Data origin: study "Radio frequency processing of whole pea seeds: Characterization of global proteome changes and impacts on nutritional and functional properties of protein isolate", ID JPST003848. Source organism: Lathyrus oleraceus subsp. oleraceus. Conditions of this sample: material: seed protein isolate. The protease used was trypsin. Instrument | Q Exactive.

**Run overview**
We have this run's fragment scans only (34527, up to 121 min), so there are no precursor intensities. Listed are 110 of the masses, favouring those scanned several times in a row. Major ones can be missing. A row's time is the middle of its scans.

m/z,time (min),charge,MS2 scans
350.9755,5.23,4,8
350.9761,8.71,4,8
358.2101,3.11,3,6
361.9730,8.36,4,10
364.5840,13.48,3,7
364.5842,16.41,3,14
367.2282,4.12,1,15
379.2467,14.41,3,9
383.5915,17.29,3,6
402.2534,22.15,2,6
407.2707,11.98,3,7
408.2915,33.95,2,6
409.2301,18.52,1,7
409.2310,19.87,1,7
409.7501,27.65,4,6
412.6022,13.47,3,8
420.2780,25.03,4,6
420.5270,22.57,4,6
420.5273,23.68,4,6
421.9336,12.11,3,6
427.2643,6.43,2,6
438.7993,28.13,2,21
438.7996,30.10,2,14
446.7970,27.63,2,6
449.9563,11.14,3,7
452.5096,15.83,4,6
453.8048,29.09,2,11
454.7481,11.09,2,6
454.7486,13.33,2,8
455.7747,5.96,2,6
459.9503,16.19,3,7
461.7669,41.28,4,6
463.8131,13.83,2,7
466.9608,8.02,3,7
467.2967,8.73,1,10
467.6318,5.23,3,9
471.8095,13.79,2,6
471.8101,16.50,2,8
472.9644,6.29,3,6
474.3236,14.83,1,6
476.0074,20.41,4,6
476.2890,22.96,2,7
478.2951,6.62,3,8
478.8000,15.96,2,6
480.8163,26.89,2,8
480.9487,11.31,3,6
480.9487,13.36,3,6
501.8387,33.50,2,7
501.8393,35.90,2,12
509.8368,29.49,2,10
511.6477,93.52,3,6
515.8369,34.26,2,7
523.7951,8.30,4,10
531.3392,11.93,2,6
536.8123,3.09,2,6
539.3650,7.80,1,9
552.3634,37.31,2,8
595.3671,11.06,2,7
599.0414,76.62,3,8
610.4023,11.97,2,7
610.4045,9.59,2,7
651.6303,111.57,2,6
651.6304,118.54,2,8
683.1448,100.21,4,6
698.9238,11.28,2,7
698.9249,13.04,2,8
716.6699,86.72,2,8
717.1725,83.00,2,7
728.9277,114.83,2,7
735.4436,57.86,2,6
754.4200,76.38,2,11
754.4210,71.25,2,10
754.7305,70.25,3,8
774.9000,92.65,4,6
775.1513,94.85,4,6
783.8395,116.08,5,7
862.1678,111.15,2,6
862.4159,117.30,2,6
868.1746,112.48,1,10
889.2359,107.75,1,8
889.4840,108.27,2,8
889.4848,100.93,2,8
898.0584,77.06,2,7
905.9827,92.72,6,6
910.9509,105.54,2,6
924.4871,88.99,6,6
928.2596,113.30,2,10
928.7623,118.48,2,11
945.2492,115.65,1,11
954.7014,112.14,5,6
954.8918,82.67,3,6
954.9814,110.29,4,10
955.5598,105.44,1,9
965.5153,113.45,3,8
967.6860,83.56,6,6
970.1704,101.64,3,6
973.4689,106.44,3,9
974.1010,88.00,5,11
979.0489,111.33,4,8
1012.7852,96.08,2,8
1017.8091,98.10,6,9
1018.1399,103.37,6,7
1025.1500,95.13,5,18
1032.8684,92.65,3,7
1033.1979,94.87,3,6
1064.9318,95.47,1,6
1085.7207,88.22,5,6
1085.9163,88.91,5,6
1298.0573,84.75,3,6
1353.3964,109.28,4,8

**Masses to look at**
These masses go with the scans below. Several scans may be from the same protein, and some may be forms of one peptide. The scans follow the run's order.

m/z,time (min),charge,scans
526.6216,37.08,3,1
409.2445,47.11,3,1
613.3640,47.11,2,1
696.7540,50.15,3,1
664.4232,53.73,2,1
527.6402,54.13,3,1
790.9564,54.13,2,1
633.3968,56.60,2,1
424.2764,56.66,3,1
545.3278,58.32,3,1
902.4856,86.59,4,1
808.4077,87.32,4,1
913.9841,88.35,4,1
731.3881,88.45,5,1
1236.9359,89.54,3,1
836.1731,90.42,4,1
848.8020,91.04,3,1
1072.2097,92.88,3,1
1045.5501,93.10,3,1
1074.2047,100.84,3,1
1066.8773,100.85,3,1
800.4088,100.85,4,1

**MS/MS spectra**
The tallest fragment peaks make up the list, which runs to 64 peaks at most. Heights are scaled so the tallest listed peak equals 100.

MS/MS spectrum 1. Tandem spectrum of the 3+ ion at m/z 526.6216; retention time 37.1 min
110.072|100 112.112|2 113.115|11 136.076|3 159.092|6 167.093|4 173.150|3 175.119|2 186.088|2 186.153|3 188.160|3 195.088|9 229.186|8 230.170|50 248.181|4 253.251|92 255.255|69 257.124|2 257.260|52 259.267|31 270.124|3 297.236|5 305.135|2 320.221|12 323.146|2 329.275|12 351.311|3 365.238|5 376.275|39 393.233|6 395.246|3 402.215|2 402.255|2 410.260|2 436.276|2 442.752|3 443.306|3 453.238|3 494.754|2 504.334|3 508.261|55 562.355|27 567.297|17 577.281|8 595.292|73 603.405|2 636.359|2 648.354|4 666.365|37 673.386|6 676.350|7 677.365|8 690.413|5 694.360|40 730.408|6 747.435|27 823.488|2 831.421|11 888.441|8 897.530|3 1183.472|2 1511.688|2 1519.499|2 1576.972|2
Fragment annotation:
mz,ion
110.072,Imm-H
136.076,Imm-Y
159.092,Imm-W
167.093,internal HG-CO
186.088,internal GQ
195.088,internal HG
230.170,whole tag
323.146,internal HGQ
365.238,a1
376.275,y1
393.233,b1
442.752,y5^2
508.261,b2
562.355,y2
567.297,a3
577.281,b3-H2O
595.292,b3
666.365,a4
673.386,y3-NH3
676.350,b4-H2O
690.413,y3
694.360,b4
730.408,y4-NH3
747.435,y4
831.421,b5
888.441,b6
Top candidate: [+229.1629]-YDSVHGQWK[+229.1629]
P(correct): 99%
Source protein: Glyceraldehyde-3-phosphate dehydrogenase, cytosolic (GAPC1, P34922)

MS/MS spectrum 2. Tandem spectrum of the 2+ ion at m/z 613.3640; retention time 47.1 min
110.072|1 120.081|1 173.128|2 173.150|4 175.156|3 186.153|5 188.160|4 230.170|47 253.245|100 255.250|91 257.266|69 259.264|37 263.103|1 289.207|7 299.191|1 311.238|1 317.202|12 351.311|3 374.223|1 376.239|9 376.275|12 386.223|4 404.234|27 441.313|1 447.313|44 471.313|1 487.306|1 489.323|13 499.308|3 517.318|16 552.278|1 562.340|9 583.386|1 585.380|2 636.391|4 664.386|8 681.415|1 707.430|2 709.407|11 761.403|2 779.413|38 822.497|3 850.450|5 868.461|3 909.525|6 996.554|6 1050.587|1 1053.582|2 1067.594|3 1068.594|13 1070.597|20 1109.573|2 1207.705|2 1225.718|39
Fragment annotation:
mz,ion
120.081,Imm-F
230.170,whole tag
289.207,a1
317.202,b1
376.239,a2
376.275,y1
386.223,b2-H2O
404.234,b2
447.313,y2
489.323,a3
499.308,b3-H2O
517.318,b3
562.340,y3
636.391,a4
664.386,b4
709.407,y4
761.403,b5-H2O
779.413,b5
822.497,y5
850.450,b6
909.525,y6
1225.718,precursor
Top candidate: [+229.1629]-SSIFDAK[+229.1629]
P(correct): 99%
Source protein: Glyceraldehyde-3-phosphate dehydrogenase, cytosolic (GAPC1, P34922)

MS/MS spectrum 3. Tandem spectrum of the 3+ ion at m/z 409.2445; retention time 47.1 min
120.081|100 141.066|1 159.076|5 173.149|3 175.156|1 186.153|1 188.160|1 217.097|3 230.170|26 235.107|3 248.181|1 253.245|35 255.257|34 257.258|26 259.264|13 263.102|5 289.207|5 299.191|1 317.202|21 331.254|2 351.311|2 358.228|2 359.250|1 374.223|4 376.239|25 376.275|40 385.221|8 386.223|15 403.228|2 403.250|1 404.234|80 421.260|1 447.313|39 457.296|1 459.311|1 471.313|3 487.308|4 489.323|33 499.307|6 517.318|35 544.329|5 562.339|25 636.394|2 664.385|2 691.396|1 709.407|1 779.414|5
The same neutral mass as scan 2, in a different charge state and at about the same time. Shared peaks include scan 2's b2, b3, b4, b5, y1, y2, y3 and y4.
Fragment annotation:
mz,ion
120.081,Imm-F
230.170,whole tag
235.107,internal FD-CO
263.102,internal FD
289.207,a1
317.202,b1
359.250,y1-NH3
376.239,a2
376.275,y1
386.223,b2-H2O
404.234,b2
447.313,y2
489.323,a3
499.307,b3-H2O
517.318,b3
544.329,y3-H2O
562.339,y3
636.394,a4
664.385,b4
691.396,y4-H2O
709.407,y4
779.414,b5
Top candidate: [+229.1629]-SSIFDAK[+229.1629]
P(correct): 99%
Source protein: Glyceraldehyde-3-phosphate dehydrogenase, cytosolic (GAPC1, P34922)

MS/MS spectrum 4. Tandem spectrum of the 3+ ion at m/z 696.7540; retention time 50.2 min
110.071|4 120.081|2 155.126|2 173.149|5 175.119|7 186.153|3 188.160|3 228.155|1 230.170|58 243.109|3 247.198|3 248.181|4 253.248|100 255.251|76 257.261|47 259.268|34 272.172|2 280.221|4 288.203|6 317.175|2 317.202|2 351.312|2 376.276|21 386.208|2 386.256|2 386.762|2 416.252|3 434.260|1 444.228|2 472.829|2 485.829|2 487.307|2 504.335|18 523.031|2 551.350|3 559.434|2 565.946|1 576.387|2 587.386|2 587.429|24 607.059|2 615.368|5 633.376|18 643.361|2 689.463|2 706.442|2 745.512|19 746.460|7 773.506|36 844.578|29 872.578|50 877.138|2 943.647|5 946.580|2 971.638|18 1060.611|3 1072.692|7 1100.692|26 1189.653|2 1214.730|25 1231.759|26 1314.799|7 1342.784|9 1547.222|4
Fragment annotation:
mz,ion
230.170,whole tag
243.109,internal NQ
376.276,y1
487.307,y2-NH3
504.335,y2
559.434,a1
587.429,b1
615.368,y3-H2O
633.376,y3
745.512,a2
746.460,y4
773.506,b2
844.578,a3
872.578,b3
943.647,a4
971.638,b4
1072.692,a5
1100.692,b5
1214.730,b6
1314.799,a7
1342.784,b7
Top candidate: [+229.1629]-K[+229.1629]WVVENQIEQK[+229.1629]
P(correct): 99%
Source protein: Adenylyl cyclase-associated protein (KIW84_074285, A0A9D5A099)

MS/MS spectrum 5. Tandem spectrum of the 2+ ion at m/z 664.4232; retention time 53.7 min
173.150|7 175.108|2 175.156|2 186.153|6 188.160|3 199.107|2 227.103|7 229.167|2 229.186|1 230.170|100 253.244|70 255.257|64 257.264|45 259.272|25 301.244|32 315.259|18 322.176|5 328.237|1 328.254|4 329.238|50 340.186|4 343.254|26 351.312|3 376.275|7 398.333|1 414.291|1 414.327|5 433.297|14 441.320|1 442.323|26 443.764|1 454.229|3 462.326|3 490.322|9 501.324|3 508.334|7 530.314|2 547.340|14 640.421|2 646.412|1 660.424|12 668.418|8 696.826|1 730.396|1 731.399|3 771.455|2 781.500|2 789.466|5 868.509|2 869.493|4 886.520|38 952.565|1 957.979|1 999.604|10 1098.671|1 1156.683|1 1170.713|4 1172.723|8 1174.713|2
Fragment annotation:
mz,ion
230.170,whole tag
301.244,a1
322.176,internal LPE-H2O
329.238,b1
340.186,internal LPE
376.275,y1
414.327,a2
433.297,y2
442.323,b2
443.764,y6^2
454.229,internal PELN
530.314,y3-NH3
547.340,y3
640.421,a4
660.424,y4
668.418,b4
771.455,y5-H2O
781.500,b5
789.466,y5
868.509,y6-H2O
869.493,y6-NH3
886.520,y6
952.565,b7
999.604,y7
Top candidate: [+229.1629]-VLPELNGK[+229.1629]
P(correct): 99%
Source protein: a variant or close relative of Glyceraldehyde-3-phosphate dehydrogenase, cytosolic (GAPC1, P34922)

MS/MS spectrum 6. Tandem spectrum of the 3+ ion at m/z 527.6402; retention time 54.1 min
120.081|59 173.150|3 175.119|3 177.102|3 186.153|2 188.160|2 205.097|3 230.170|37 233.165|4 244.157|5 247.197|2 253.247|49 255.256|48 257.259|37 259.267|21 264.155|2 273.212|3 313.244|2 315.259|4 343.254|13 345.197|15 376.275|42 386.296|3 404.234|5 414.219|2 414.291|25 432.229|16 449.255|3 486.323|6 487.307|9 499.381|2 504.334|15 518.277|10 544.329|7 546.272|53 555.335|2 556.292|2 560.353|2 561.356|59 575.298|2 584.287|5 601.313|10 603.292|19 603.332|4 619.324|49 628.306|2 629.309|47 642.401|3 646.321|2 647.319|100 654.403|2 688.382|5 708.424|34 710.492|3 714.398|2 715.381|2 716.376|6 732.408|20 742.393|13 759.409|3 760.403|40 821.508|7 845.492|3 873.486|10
Fragment annotation:
mz,ion
120.081,Imm-F
177.102,internal FG-CO
205.097,internal FG
230.170,whole tag
244.157,y2-NH3^2
345.197,b1
376.275,y1
404.234,a2
414.219,b2-H2O
432.229,b2
486.323,y2-H2O
487.307,y2-NH3
504.334,y2
518.277,a3
544.329,y3-NH3
546.272,b3
561.356,y3
619.324,a4
629.309,b4-H2O
647.319,b4
708.424,y4
732.408,a5
742.393,b5-H2O
760.403,b5
821.508,y5
845.492,a6
873.486,b6
Top candidate: [+229.1629]-DSNTLLFGQK[+229.1629]
P(correct): 99%
Source protein: Glyceraldehyde-3-phosphate dehydrogenase, cytosolic (GAPC1, P34922)

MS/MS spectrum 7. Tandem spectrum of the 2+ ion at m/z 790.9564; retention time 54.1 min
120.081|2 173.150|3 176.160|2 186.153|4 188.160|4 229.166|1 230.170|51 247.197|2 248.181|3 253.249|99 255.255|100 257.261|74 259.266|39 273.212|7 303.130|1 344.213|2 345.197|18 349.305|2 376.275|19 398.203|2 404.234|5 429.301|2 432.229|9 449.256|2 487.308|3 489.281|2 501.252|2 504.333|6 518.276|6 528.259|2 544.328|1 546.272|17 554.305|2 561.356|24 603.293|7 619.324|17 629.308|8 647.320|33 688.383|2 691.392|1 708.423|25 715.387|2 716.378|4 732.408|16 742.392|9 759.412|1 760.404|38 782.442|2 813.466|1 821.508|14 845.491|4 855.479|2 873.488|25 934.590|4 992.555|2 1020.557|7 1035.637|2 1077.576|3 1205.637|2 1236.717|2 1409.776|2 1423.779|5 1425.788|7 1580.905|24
The same neutral mass as scan 6, at another charge and at about the same time. Shared peaks include that scan's b4, b5, b6, y1, y2, y3, y4 and y5.
Fragment annotation:
mz,ion
120.081,Imm-F
230.170,whole tag
303.130,internal SNT
345.197,b1
376.275,y1
404.234,a2
432.229,b2
487.308,y2-NH3
504.333,y2
518.276,a3
528.259,b3-H2O
544.328,y3-NH3
546.272,b3
561.356,y3
619.324,a4
629.308,b4-H2O
647.320,b4
691.392,y4-NH3
708.423,y4
732.408,a5
742.392,b5-H2O
760.404,b5
782.442,precursor-NH3^2
821.508,y5
845.491,a6
855.479,b6-H2O
873.488,b6
934.590,y6
992.555,a7
1020.557,b7
1035.637,y7
1077.576,b8
1205.637,b9
1236.717,y9
1580.905,precursor
Top candidate: [+229.1629]-DSNTLLFGQK[+229.1629]
P(correct): 99%
Source protein: Glyceraldehyde-3-phosphate dehydrogenase, cytosolic (GAPC1, P34922)

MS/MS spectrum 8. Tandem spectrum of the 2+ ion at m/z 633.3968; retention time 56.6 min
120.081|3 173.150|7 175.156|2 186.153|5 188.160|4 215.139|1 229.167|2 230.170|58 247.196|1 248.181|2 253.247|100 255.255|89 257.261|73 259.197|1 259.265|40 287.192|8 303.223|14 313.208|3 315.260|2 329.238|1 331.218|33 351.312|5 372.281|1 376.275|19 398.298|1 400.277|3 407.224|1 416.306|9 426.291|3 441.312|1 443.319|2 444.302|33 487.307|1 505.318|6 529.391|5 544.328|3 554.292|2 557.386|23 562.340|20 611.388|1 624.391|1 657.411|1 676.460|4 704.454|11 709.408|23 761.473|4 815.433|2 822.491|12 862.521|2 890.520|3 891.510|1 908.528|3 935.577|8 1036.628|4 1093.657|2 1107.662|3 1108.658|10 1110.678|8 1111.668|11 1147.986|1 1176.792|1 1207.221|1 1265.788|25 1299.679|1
Fragment annotation:
mz,ion
120.081,Imm-F
230.170,whole tag
303.223,a1
331.218,b1
376.275,y1
416.306,a2
426.291,b2-H2O
444.302,b2
487.307,y2-H2O
505.318,y2
529.391,a3
544.328,y3-H2O
557.386,b3
562.340,y3
624.391,precursor-H2O^2
676.460,a4
704.454,b4
709.408,y4
761.473,b5
822.491,y5
862.521,a6
890.520,b6
935.577,y6
1265.788,precursor
Top candidate: [+229.1629]-TLLFGEK[+229.1629]
P(correct): 99%
Source protein: Glyceraldehyde-3-phosphate dehydrogenase, cytosolic (GAPC1, P34922) (or a close relative)

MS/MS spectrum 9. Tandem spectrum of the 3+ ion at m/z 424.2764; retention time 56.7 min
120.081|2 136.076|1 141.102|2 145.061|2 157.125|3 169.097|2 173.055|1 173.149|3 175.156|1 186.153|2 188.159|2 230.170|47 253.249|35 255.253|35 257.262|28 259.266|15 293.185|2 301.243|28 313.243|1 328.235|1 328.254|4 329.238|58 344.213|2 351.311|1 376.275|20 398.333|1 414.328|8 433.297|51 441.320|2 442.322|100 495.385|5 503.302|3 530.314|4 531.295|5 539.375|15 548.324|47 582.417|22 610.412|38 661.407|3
Fragment annotation:
mz,ion
141.102,internal PA-CO
145.061,internal N[+0.9840]G-CO
169.097,internal PA
173.055,internal N[+0.9840]G
230.170,whole tag
301.243,a1
329.238,b1
376.275,y1
414.328,a2
433.297,y2
442.322,b2
530.314,y3-H2O
531.295,y3-NH3
539.375,b3
548.324,y3
582.417,a4
610.412,b4
661.407,y4
Top candidate: [+229.1629]-VLPALN[+0.9840]GK[+229.1629]
P(correct): 99%
Source protein: Glyceraldehyde-3-phosphate dehydrogenase, cytosolic (GAPC1, P34922)

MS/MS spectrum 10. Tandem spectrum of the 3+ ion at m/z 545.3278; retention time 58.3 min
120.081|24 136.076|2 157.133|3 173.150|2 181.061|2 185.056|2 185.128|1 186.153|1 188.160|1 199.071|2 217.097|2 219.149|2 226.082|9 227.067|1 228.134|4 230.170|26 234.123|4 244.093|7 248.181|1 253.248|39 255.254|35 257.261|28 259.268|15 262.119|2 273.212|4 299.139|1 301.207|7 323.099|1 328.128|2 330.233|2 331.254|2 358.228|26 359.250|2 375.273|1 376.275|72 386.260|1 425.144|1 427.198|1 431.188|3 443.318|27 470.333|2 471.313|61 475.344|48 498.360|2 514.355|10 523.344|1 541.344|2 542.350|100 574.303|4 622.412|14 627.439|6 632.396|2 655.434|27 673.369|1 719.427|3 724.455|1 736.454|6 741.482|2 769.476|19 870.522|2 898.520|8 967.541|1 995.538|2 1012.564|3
Fragment annotation:
mz,ion
120.081,Imm-F
157.133,internal IA-CO
185.128,internal IA
226.082,internal NE-H2O
228.134,internal LN
230.170,whole tag
234.123,internal NF-CO
244.093,internal NE
262.119,internal NF
273.212,a1
301.207,b1
330.233,a2
358.228,b2
359.250,y1-NH3
376.275,y1
443.318,a3
471.313,b3
475.344,y2
514.355,a4
542.350,b4
622.412,y3
627.439,a5
655.434,b5
719.427,y4-NH3
736.454,y4
741.482,a6
769.476,b6
870.522,a7
898.520,b7
995.538,b8-NH3
1012.564,b8
Top candidate: [+229.1629]-AGIALNENFVK[+229.1629]
P(correct): 99%
Source protein: a variant or close relative of Glyceraldehyde-3-phosphate dehydrogenase, cytosolic (GAPC1, P34922)

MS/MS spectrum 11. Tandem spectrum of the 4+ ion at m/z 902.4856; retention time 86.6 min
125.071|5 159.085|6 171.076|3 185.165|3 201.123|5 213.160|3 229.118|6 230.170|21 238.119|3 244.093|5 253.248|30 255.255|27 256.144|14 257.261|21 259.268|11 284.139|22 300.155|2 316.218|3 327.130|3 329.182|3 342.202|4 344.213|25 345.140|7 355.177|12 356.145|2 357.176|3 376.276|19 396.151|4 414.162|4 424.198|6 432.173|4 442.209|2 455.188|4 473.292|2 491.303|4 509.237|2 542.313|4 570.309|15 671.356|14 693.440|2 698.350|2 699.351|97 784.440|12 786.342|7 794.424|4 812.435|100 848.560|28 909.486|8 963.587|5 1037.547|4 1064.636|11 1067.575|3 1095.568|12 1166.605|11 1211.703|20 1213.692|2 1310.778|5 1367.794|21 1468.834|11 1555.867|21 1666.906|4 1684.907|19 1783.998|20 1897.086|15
Fragment annotation:
mz,ion
185.165,internal IV-CO
201.123,internal DI-CO
213.160,internal IV
229.118,internal DI
230.170,whole tag
244.093,internal GAD
256.144,internal PW-CO
284.139,internal PW
300.155,internal ADI
316.218,a1
342.202,internal DII
344.213,b1
345.140,internal TGAD
355.177,internal PWA
356.145,internal PEE
357.176,internal GADI
376.276,y1
442.209,internal PWAS
473.292,y2-H2O
491.303,y2
542.313,a3
570.309,b3
671.356,a4
699.351,b4
784.440,a5
794.424,b5-H2O
812.435,b5
848.560,y3
909.486,b6
963.587,y4
1064.636,y5
1067.575,a7
1095.568,b7
1166.605,b8
1211.703,y6
1310.778,y7
1367.794,y8
1468.834,y9
1555.867,y10
1666.906,y11-H2O
1684.907,y11
1783.998,y12
Top candidate: [+229.1629]-NPEEIPWASTGADIIVESTGVFTDK[+229.1629]DK[+229.1629]
P(correct): 99%
Source protein: Glyceraldehyde-3-phosphate dehydrogenase, cytosolic (GAPC1, P34922)

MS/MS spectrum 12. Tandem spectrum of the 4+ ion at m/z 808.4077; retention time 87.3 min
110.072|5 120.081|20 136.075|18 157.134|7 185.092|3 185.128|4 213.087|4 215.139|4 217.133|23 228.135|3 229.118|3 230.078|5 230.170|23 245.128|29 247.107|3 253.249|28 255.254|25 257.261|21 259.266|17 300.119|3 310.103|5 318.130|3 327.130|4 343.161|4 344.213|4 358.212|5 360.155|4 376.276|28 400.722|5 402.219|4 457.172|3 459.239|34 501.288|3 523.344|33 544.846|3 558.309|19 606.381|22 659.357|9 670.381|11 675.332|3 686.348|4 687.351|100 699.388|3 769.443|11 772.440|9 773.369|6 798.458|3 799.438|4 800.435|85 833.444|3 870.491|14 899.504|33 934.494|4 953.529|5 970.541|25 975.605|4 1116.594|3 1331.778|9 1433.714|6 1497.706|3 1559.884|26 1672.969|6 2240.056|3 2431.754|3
Fragment annotation:
mz,ion
120.081,Imm-F
136.075,Imm-Y
157.134,internal AI-CO
185.092,internal DP-CO
185.128,internal AI
213.087,internal DP
215.139,internal IT
217.133,internal PF-CO
228.135,internal IN
229.118,internal VE
230.078,internal ND
230.170,whole tag
245.128,internal PF
300.119,internal TTD-H2O
318.130,internal TTD
327.130,internal NDP
343.161,internal IND
344.213,b1
358.212,internal PFI
360.155,internal DPF
376.276,y1
459.239,b2
523.344,y2
558.309,b3
606.381,y3-CH4SO
659.357,a4
670.381,y3
675.332,internal PFITTD
687.351,b4
769.443,y4-CH4SO
772.440,a5
800.435,b5
833.444,y4
870.491,y5-CH4SO
899.504,b6
934.494,y5
970.541,b7
1497.706,y10-CH4SO
Top candidate: [+229.1629]-NDVELVAINDPFITTDYM[+15.9949]TYM[+15.9949]FK[+229.1629]
P(correct): 99%
Source protein: a variant or close relative of Glyceraldehyde-3-phosphate dehydrogenase, cytosolic (GAPC1, P34922)

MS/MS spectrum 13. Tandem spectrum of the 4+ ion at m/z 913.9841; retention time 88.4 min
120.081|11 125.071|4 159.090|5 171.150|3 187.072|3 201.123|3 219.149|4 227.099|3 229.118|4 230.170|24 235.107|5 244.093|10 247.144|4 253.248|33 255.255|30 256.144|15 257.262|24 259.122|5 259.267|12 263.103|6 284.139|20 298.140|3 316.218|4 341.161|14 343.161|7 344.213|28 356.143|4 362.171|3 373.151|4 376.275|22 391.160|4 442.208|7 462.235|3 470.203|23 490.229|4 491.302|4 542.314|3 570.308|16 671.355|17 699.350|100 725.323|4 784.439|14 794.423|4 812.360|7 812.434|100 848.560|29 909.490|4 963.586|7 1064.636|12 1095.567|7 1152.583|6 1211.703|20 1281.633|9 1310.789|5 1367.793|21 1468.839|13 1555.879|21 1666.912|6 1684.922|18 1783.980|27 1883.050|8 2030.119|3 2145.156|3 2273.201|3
Fragment annotation:
mz,ion
120.081,Imm-F
159.090,Imm-W
187.072,internal GE
201.123,internal EV-CO
219.149,internal FV-CO
229.118,internal EV
230.170,whole tag
235.107,internal DF-CO
244.093,internal GAD
247.144,internal FV
256.144,internal PW-CO
263.103,internal DF
284.139,internal PW
316.218,a1
341.161,internal PWG
343.161,internal GEVG
344.213,b1
356.143,internal PEE
362.171,internal DFV
373.151,internal WGE
376.275,y1
391.160,internal GADF
470.203,internal PWGE
491.302,y2
542.314,a3
570.308,b3
671.355,a4
699.350,b4
784.439,a5
794.423,b5-H2O
812.434,b5
848.560,y3
909.490,b6
963.586,y4
1064.636,y5
1095.567,b7
1152.583,b8
1211.703,y6
1281.633,b9
1367.793,y8
1468.839,y9
1555.879,y10
1666.912,y11-H2O
1684.922,y11
1783.980,y12
1883.050,y13
2030.119,y14
2145.156,y15
2273.201,y17
Top candidate: [+229.1629]-NPEEIPWGEVGADFVVESTGVFTDK[+229.1629]DK[+229.1629]
P(correct): 99%
Source protein: a variant or close relative of Glyceraldehyde-3-phosphate dehydrogenase, cytosolic (GAPC1, P34922)

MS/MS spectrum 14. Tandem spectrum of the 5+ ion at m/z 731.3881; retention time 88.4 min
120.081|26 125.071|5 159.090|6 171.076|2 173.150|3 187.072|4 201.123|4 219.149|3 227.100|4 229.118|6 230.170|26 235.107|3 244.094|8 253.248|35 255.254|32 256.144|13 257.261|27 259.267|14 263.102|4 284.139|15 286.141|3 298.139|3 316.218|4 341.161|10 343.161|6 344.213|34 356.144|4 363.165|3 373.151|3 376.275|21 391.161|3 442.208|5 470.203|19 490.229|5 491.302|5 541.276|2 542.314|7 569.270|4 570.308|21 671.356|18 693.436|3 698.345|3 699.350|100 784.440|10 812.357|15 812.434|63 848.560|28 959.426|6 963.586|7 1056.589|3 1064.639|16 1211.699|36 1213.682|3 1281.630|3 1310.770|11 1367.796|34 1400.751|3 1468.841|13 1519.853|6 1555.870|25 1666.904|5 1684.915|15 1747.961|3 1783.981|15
Same neutral mass as scan 13, in a different charge state and at about the same time. Shared peaks include scan 13's y4, y5, y6, y8, y9, y10, y11 and y12.
Fragment annotation:
mz,ion
120.081,Imm-F
159.090,Imm-W
187.072,internal GE
201.123,internal EV-CO
227.100,internal PE
229.118,internal EV
230.170,whole tag
235.107,internal DF-CO
244.094,internal GAD
256.144,internal PW-CO
263.102,internal DF
284.139,internal PW
286.141,internal GEV
316.218,a1
341.161,internal PWG
343.161,internal GEVG
344.213,b1
356.144,internal PEE
373.151,internal WGE
376.275,y1
391.161,internal GADF
470.203,internal PWGE
491.302,y2
542.314,a3
569.270,internal PWGEV
570.308,b3
671.356,a4
699.350,b4
784.440,a5
812.434,b5
848.560,y3
963.586,y4
1064.639,y5
1211.699,y6
1281.630,b9
1310.770,y7
1367.796,y8
1468.841,y9
1555.870,y10
1666.904,y11-H2O
1684.915,y11
1783.981,y12
Top candidate: [+229.1629]-NPEEIPWGEVGADFVVESTGVFTDK[+229.1629]DK[+229.1629]
P(correct): 99%
Source protein: a variant or close relative of Glyceraldehyde-3-phosphate dehydrogenase, cytosolic (GAPC1, P34922)

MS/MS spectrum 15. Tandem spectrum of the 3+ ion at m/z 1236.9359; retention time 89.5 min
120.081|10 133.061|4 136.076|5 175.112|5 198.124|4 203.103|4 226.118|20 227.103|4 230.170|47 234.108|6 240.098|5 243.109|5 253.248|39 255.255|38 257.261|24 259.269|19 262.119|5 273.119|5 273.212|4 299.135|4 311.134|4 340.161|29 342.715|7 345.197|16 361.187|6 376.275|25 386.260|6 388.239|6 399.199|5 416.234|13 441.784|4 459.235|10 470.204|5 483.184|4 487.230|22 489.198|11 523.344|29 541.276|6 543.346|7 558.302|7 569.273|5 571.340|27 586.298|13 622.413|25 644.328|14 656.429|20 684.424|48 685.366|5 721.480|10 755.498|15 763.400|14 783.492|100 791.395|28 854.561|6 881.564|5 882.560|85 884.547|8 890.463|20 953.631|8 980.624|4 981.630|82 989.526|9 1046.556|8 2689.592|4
Fragment annotation:
mz,ion
120.081,Imm-F
133.061,y1
136.076,Imm-Y
230.170,whole tag
234.108,y2
345.197,b1
388.239,a2
416.234,b2
644.328,b4
763.400,a5
791.395,b5
890.463,b6
989.526,b7
1046.556,b8
Top candidate: [+229.1629]-DAPMFVVGVNENEYK[+229.1629]PEFDIISNASC[+45.9877]TTN
P(correct): 90%
Source protein: Glyceraldehyde-3-phosphate dehydrogenase, cytosolic (GAPC1, P34922)

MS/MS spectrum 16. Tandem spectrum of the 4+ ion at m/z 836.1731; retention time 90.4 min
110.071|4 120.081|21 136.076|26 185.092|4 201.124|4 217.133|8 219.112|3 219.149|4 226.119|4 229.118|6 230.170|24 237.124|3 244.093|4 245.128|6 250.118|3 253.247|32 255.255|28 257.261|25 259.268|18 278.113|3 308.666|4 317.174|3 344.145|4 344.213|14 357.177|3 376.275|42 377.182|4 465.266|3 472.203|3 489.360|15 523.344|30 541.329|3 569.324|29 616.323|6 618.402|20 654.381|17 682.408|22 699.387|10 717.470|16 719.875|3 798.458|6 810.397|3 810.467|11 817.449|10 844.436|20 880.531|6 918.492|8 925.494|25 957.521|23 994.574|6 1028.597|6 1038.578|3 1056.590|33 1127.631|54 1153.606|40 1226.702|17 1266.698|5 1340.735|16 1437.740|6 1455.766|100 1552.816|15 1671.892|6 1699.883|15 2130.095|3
Fragment annotation:
mz,ion
120.081,Imm-F
136.076,Imm-Y
201.124,internal VE-CO
217.133,internal PF-CO
229.118,internal VE
230.170,whole tag
245.128,internal PF
308.666,b3^2
344.145,internal DVE
376.275,y1
523.344,y2
616.323,b3
654.381,y3
719.875,b11-NH3^2
817.449,y4
844.436,b5
918.492,y5
957.521,b6
1028.597,a7
1038.578,b7-H2O
1056.590,b7
1127.631,b8
1226.702,b9
1340.735,b10
1437.740,b11-H2O
1455.766,b11
1552.816,b12
1671.892,a13
1699.883,b13
2130.095,b17
Top candidate: [+229.1629]-RDDVELVAVNDPFITTDYMTYMFK[+229.1629]
P(correct): 90%
Source protein: Glyceraldehyde-3-phosphate dehydrogenase, cytosolic (GAPC1, P34922)
Another precursor seems to contribute: [+229.1629]-NPQLQDLDIFVNYVEIK[+229.1629] [z=3] - y2 489.360, b3 569.324, y3 618.402, b4 682.408, y4 717.470, b5 810.467, y5 880.531, b6 925.494, y6 994.574, b8 1153.606

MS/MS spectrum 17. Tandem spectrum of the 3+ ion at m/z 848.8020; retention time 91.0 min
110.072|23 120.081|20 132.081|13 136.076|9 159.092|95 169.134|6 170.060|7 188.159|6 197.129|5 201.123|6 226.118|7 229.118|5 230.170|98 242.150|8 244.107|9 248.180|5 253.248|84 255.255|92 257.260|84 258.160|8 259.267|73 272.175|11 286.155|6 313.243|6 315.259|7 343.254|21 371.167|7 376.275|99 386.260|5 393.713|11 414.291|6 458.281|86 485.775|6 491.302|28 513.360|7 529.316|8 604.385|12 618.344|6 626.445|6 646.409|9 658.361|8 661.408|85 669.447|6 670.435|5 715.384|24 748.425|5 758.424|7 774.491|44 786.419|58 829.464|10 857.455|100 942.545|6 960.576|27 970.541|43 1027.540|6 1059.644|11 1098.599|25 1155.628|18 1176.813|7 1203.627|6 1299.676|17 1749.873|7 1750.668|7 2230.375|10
Fragment annotation:
mz,ion
159.092,Imm-W
201.123,internal LD-CO
229.118,internal LD
230.170,whole tag
242.150,internal LQ
244.107,internal GW
258.160,internal WV-CO
286.155,internal WV
315.259,a1
343.254,b1
376.275,y1
458.281,b2
491.302,y2
529.316,b3
604.385,y3
658.361,b4
661.408,y4
715.384,b5
758.424,a6
774.491,y5
786.419,b6
829.464,a7
857.455,b7
942.545,a8
960.576,y6
970.541,b8
1059.644,y7
1098.599,b9
1155.628,b10
1299.676,b12
Top candidate: [+229.1629]-IN[+0.9840]AEGAALQGSGWVWLGLDK[+229.1629]
P(correct): 99%
Source protein: Superoxide dismutase (KIW84_052142, A0A9D5AH16)

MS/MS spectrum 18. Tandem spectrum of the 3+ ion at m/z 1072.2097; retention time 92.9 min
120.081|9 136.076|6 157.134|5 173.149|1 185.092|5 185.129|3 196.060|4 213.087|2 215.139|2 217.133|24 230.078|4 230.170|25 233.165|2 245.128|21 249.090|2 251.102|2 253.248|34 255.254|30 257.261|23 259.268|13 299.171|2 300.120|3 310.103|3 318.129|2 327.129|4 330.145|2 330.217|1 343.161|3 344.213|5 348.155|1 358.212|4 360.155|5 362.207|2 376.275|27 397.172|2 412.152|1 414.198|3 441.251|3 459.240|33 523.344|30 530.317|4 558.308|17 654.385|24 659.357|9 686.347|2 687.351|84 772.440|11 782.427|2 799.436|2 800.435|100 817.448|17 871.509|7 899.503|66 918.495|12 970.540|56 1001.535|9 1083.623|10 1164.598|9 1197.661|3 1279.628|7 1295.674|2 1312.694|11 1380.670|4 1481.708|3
Against scan 12, this peptide measures about 15.99 Da lighter. Shared peaks include scan 12's b2, b3, b4, b5, b6, b7, y1 and y2. Moved by the same mass: that scan's y3 to 654.385, y4 to 817.448, y5 to 918.495.
Fragment annotation:
mz,ion
120.081,Imm-F
136.076,Imm-Y
157.134,internal AI-CO
185.092,internal DP-CO
185.129,internal AI
213.087,internal DP
215.139,internal IT
217.133,internal PF-CO
230.078,internal ND
230.170,whole tag
245.128,internal PF
249.090,internal M[+15.9949]T
299.171,internal AIN
300.120,internal TTD-H2O
318.129,internal TTD
327.129,internal NDP
343.161,internal IND
344.213,b1
358.212,internal PFI
360.155,internal DPF
362.207,internal FIT
376.275,y1
412.152,internal YM[+15.9949]T
414.198,internal AIND
459.240,b2
523.344,y2
530.317,a3
558.308,b3
654.385,y3
659.357,a4
687.351,b4
772.440,a5
782.427,b5-H2O
799.436,y4-H2O
800.435,b5
817.448,y4
871.509,a6
899.503,b6
918.495,y5
970.540,b7
1001.535,y6-CH4SO
1083.623,b8
1164.598,y7-CH4SO
1197.661,b9
1279.628,y8-CH4SO
1295.674,b10-NH3
1312.694,b10
1380.670,y9-CH4SO
1481.708,y10-CH4SO
Top candidate: [+229.1629]-NDVELVAINDPFITTDYM[+15.9949]TYMFK[+229.1629]
P(correct): 99%
Source protein: a variant or close relative of Glyceraldehyde-3-phosphate dehydrogenase, cytosolic (GAPC1, P34922)

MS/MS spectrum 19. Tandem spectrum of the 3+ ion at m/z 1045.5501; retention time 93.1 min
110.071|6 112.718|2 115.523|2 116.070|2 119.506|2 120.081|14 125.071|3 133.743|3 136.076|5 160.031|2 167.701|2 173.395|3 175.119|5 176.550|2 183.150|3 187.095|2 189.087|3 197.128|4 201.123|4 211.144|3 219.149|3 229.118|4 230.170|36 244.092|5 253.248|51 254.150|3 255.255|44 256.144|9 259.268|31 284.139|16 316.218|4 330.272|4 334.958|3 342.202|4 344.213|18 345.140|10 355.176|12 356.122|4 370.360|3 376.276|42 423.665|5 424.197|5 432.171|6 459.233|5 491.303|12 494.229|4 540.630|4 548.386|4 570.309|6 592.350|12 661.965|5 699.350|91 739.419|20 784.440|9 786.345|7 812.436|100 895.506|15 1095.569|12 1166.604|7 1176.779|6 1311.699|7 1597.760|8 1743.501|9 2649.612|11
Against scan 11, this peptide measures about 472.28 Da lighter. Shared peaks include scan 11's b1, b3, b4, b5, b7, b8, y1 and y2. Moved by the same mass: that scan's y5 to 592.350 (y3 here), y6 to 739.419 (y4 here), y8 to 895.506 (y6 here), y12 to 1311.699 (y10 here).
Fragment annotation:
mz,ion
120.081,Imm-F
183.150,internal IP-CO
189.087,internal ST
201.123,internal DI-CO
211.144,internal IP
229.118,internal DI
230.170,whole tag
244.092,internal GAD
256.144,internal PW-CO
284.139,internal PW
316.218,a1
342.202,internal DII
344.213,b1
345.140,internal TGAD
355.176,internal PWA
376.276,y1
491.303,y2
570.309,b3
592.350,y3
699.350,b4
739.419,y4
784.440,a5
812.436,b5
895.506,y6
1095.569,b7
1166.604,b8
1311.699,y10
1597.760,b13
Top candidate: [+229.1629]-NPEEIPWASTGADIIVESTGVFTDK[+229.1629]
P(correct): 99%
Source protein: Glyceraldehyde-3-phosphate dehydrogenase, cytosolic (GAPC1, P34922)

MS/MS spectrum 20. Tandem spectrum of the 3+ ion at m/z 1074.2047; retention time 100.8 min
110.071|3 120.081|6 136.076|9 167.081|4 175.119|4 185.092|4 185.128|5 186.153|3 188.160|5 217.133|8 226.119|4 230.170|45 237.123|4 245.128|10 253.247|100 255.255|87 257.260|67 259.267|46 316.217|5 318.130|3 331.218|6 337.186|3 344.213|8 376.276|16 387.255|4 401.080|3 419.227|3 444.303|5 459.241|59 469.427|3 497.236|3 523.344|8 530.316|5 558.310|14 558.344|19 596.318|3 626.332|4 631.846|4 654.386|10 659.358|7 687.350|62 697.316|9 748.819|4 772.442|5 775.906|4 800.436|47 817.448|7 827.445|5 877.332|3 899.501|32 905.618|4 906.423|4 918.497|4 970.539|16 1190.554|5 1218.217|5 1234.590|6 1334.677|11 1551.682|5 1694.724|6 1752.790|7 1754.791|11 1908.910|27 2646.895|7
Relative to scan 18, the neutral mass is about 5.98 Da heavier. Recurring here: scan 18's b5, b6, b7, y1, y2, y3, y4 and y5.
Fragment annotation:
mz,ion
120.081,Imm-F
136.076,Imm-Y
230.170,whole tag
316.217,a1
344.213,b1
376.276,y1
459.241,b2
523.344,y2
530.316,a3
558.310,b3
654.386,y3
659.358,a4
687.350,b4
697.316,internal PFITTD[+21.9819]
772.442,a5
800.436,b5
817.448,y4
899.501,b6
918.497,y5
970.539,b7
1908.910,y13
Top candidate: [+229.1629]-NDVELVAINDPFITTDYMTYMFK[+229.1629] with a sodium ion in place of a proton (+21.982 Da); the site is not settled
P(correct): 90%
Source protein: a variant or close relative of Glyceraldehyde-3-phosphate dehydrogenase, cytosolic (GAPC1, P34922)

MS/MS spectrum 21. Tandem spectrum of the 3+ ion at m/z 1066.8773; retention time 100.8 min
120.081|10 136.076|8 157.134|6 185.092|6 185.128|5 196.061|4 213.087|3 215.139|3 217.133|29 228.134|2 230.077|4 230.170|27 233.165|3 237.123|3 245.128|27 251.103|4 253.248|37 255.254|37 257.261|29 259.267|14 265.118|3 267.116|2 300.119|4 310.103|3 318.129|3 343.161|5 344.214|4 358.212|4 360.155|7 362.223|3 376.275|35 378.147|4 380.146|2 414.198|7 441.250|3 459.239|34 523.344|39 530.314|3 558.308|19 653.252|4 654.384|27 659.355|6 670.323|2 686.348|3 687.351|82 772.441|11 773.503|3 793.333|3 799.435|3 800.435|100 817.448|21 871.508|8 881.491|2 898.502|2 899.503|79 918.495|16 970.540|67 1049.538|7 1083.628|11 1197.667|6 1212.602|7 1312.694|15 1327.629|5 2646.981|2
Against scan 18, the neutral mass is about 16.00 Da lighter. Shared peaks include that scan's b8, b9, b10, y1, y2, y3, y4 and y5.
Fragment annotation:
mz,ion
120.081,Imm-F
136.076,Imm-Y
157.134,internal AI-CO
185.092,internal DP-CO
185.128,internal AI
213.087,internal DP
215.139,internal IT
217.133,internal PF-CO
228.134,internal IN
230.077,internal ND
230.170,whole tag
237.123,internal TY-CO
245.128,internal PF
265.118,internal TY
300.119,internal TTD-H2O
318.129,internal TTD
343.161,internal IND
344.214,b1
358.212,internal PFI
360.155,internal DPF
376.275,y1
380.146,internal TDY
414.198,internal AIND
459.239,b2
523.344,y2
530.314,a3
558.308,b3
654.384,y3
659.355,a4
670.323,b4-NH3
687.351,b4
772.441,a5
799.435,y4-H2O
800.435,b5
817.448,y4
871.508,a6
881.491,b6-H2O
899.503,b6
918.495,y5
970.540,b7
1049.538,y6
1083.628,b8
1197.667,b9
1212.602,y7
1312.694,b10
1327.629,y8
Top candidate: [+229.1629]-NDVELVAINDPFITTDYMTYMFK[+229.1629]
P(correct): 99%
Source protein: a variant or close relative of Glyceraldehyde-3-phosphate dehydrogenase, cytosolic (GAPC1, P34922)

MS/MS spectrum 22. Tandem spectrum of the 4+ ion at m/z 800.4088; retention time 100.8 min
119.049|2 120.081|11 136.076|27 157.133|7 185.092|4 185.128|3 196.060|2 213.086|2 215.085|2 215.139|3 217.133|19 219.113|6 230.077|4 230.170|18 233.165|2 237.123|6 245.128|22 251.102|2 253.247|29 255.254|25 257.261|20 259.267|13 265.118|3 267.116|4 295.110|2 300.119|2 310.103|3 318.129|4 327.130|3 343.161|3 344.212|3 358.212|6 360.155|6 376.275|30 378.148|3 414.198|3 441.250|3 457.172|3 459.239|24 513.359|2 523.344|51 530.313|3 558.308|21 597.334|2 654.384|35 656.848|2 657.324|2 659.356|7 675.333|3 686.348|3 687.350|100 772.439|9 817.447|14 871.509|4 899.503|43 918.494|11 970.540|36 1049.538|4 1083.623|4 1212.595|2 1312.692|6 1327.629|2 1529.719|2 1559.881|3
Same neutral mass as scan 21, in a different charge state and at about the same time. The peaks in common include that scan's y1, y2, y3, y4, y5, y6, y7 and y8.
Fragment annotation:
mz,ion
120.081,Imm-F
136.076,Imm-Y
157.133,internal AI-CO
185.092,internal DP-CO
185.128,internal AI
213.086,internal DP
215.139,internal IT
217.133,internal PF-CO
230.077,internal ND
230.170,whole tag
237.123,internal TY-CO
245.128,internal PF
265.118,internal TY
267.116,internal YM-CO
295.110,internal YM
300.119,internal TTD-H2O
318.129,internal TTD
327.130,internal NDP
343.161,internal IND
344.212,b1
358.212,internal PFI
360.155,internal DPF
376.275,y1
414.198,internal AIND
459.239,b2
523.344,y2
530.313,a3
558.308,b3
654.384,y3
659.356,a4
675.333,internal PFITTD
687.350,b4
817.447,y4
871.509,a6
899.503,b6
918.494,y5
970.540,b7
1049.538,y6
1083.623,b8
1212.595,y7
1312.692,b10
1327.629,y8
1529.719,y10
Top candidate: [+229.1629]-NDVELVAINDPFITTDYMTYMFK[+229.1629]
P(correct): 99%
Source protein: a variant or close relative of Glyceraldehyde-3-phosphate dehydrogenase, cytosolic (GAPC1, P34922)

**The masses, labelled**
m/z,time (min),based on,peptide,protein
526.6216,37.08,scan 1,[+229.1629]-YDSVHGQWK[+229.1629],GAPC1
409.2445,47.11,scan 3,[+229.1629]-SSIFDAK[+229.1629],GAPC1
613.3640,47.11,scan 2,[+229.1629]-SSIFDAK[+229.1629],GAPC1
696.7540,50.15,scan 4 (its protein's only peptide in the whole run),[+229.1629]-K[+229.1629]WVVENQIEQK[+229.1629],Adenylyl cyclase-associated protein (A0A9D5A099) (rests on one peptide)
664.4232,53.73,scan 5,[+229.1629]-VLPELNGK[+229.1629],a variant or close relative of GAPC1
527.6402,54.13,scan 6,[+229.1629]-DSNTLLFGQK[+229.1629],GAPC1
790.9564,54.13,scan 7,[+229.1629]-DSNTLLFGQK[+229.1629],GAPC1
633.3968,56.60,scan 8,[+229.1629]-TLLFGEK[+229.1629],GAPC1 (or a close relative)
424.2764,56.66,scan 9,[+229.1629]-VLPALN[+0.9840]GK[+229.1629],GAPC1
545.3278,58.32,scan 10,[+229.1629]-AGIALNENFVK[+229.1629],a variant or close relative of GAPC1
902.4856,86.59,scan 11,[+229.1629]-NPEEIPWASTGADIIVESTGVFTDK[+229.1629]DK[+229.1629],GAPC1
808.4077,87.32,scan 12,[+229.1629]-NDVELVAINDPFITTDYM[+15.9949]TYM[+15.9949]FK[+229.1629],a variant or close relative of GAPC1
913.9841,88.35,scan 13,[+229.1629]-NPEEIPWGEVGADFVVESTGVFTDK[+229.1629]DK[+229.1629],a variant or close relative of GAPC1
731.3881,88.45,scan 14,[+229.1629]-NPEEIPWGEVGADFVVESTGVFTDK[+229.1629]DK[+229.1629],a variant or close relative of GAPC1
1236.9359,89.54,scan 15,[+229.1629]-DAPMFVVGVNENEYK[+229.1629]PEFDIISNASC[+45.9877]TTN,GAPC1
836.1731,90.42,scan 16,[+229.1629]-RDDVELVAVNDPFITTDYMTYMFK[+229.1629],GAPC1
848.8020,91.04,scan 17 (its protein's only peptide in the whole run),[+229.1629]-IN[+0.9840]AEGAALQGSGWVWLGLDK[+229.1629],Superoxide dismutase (A0A9D5AH16) (rests on one peptide)
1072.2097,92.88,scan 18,[+229.1629]-NDVELVAINDPFITTDYM[+15.9949]TYMFK[+229.1629],a variant or close relative of GAPC1
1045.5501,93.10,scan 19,[+229.1629]-NPEEIPWASTGADIIVESTGVFTDK[+229.1629],GAPC1
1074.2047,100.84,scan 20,"[+229.1629]-NDVELVAINDPFITTDYMTYMFK[+229.1629], carrying a sodium ion in place of a proton (+21.982 Da) at an undetermined site",a variant or close relative of GAPC1
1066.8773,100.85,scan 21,[+229.1629]-NDVELVAINDPFITTDYMTYMFK[+229.1629],a variant or close relative of GAPC1
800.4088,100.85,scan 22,[+229.1629]-NDVELVAINDPFITTDYMTYMFK[+229.1629],a variant or close relative of GAPC1

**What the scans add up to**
- Scans 1, 2, 3, 5, 6, 7, 8, 9, 10, 11, 12, 13, 14, 15, 16, 18, 19, 20, 21 and 22: 13 peptides of Glyceraldehyde-3-phosphate dehydrogenase, cytosolic (GAPC1, P34922) or of its close relatives.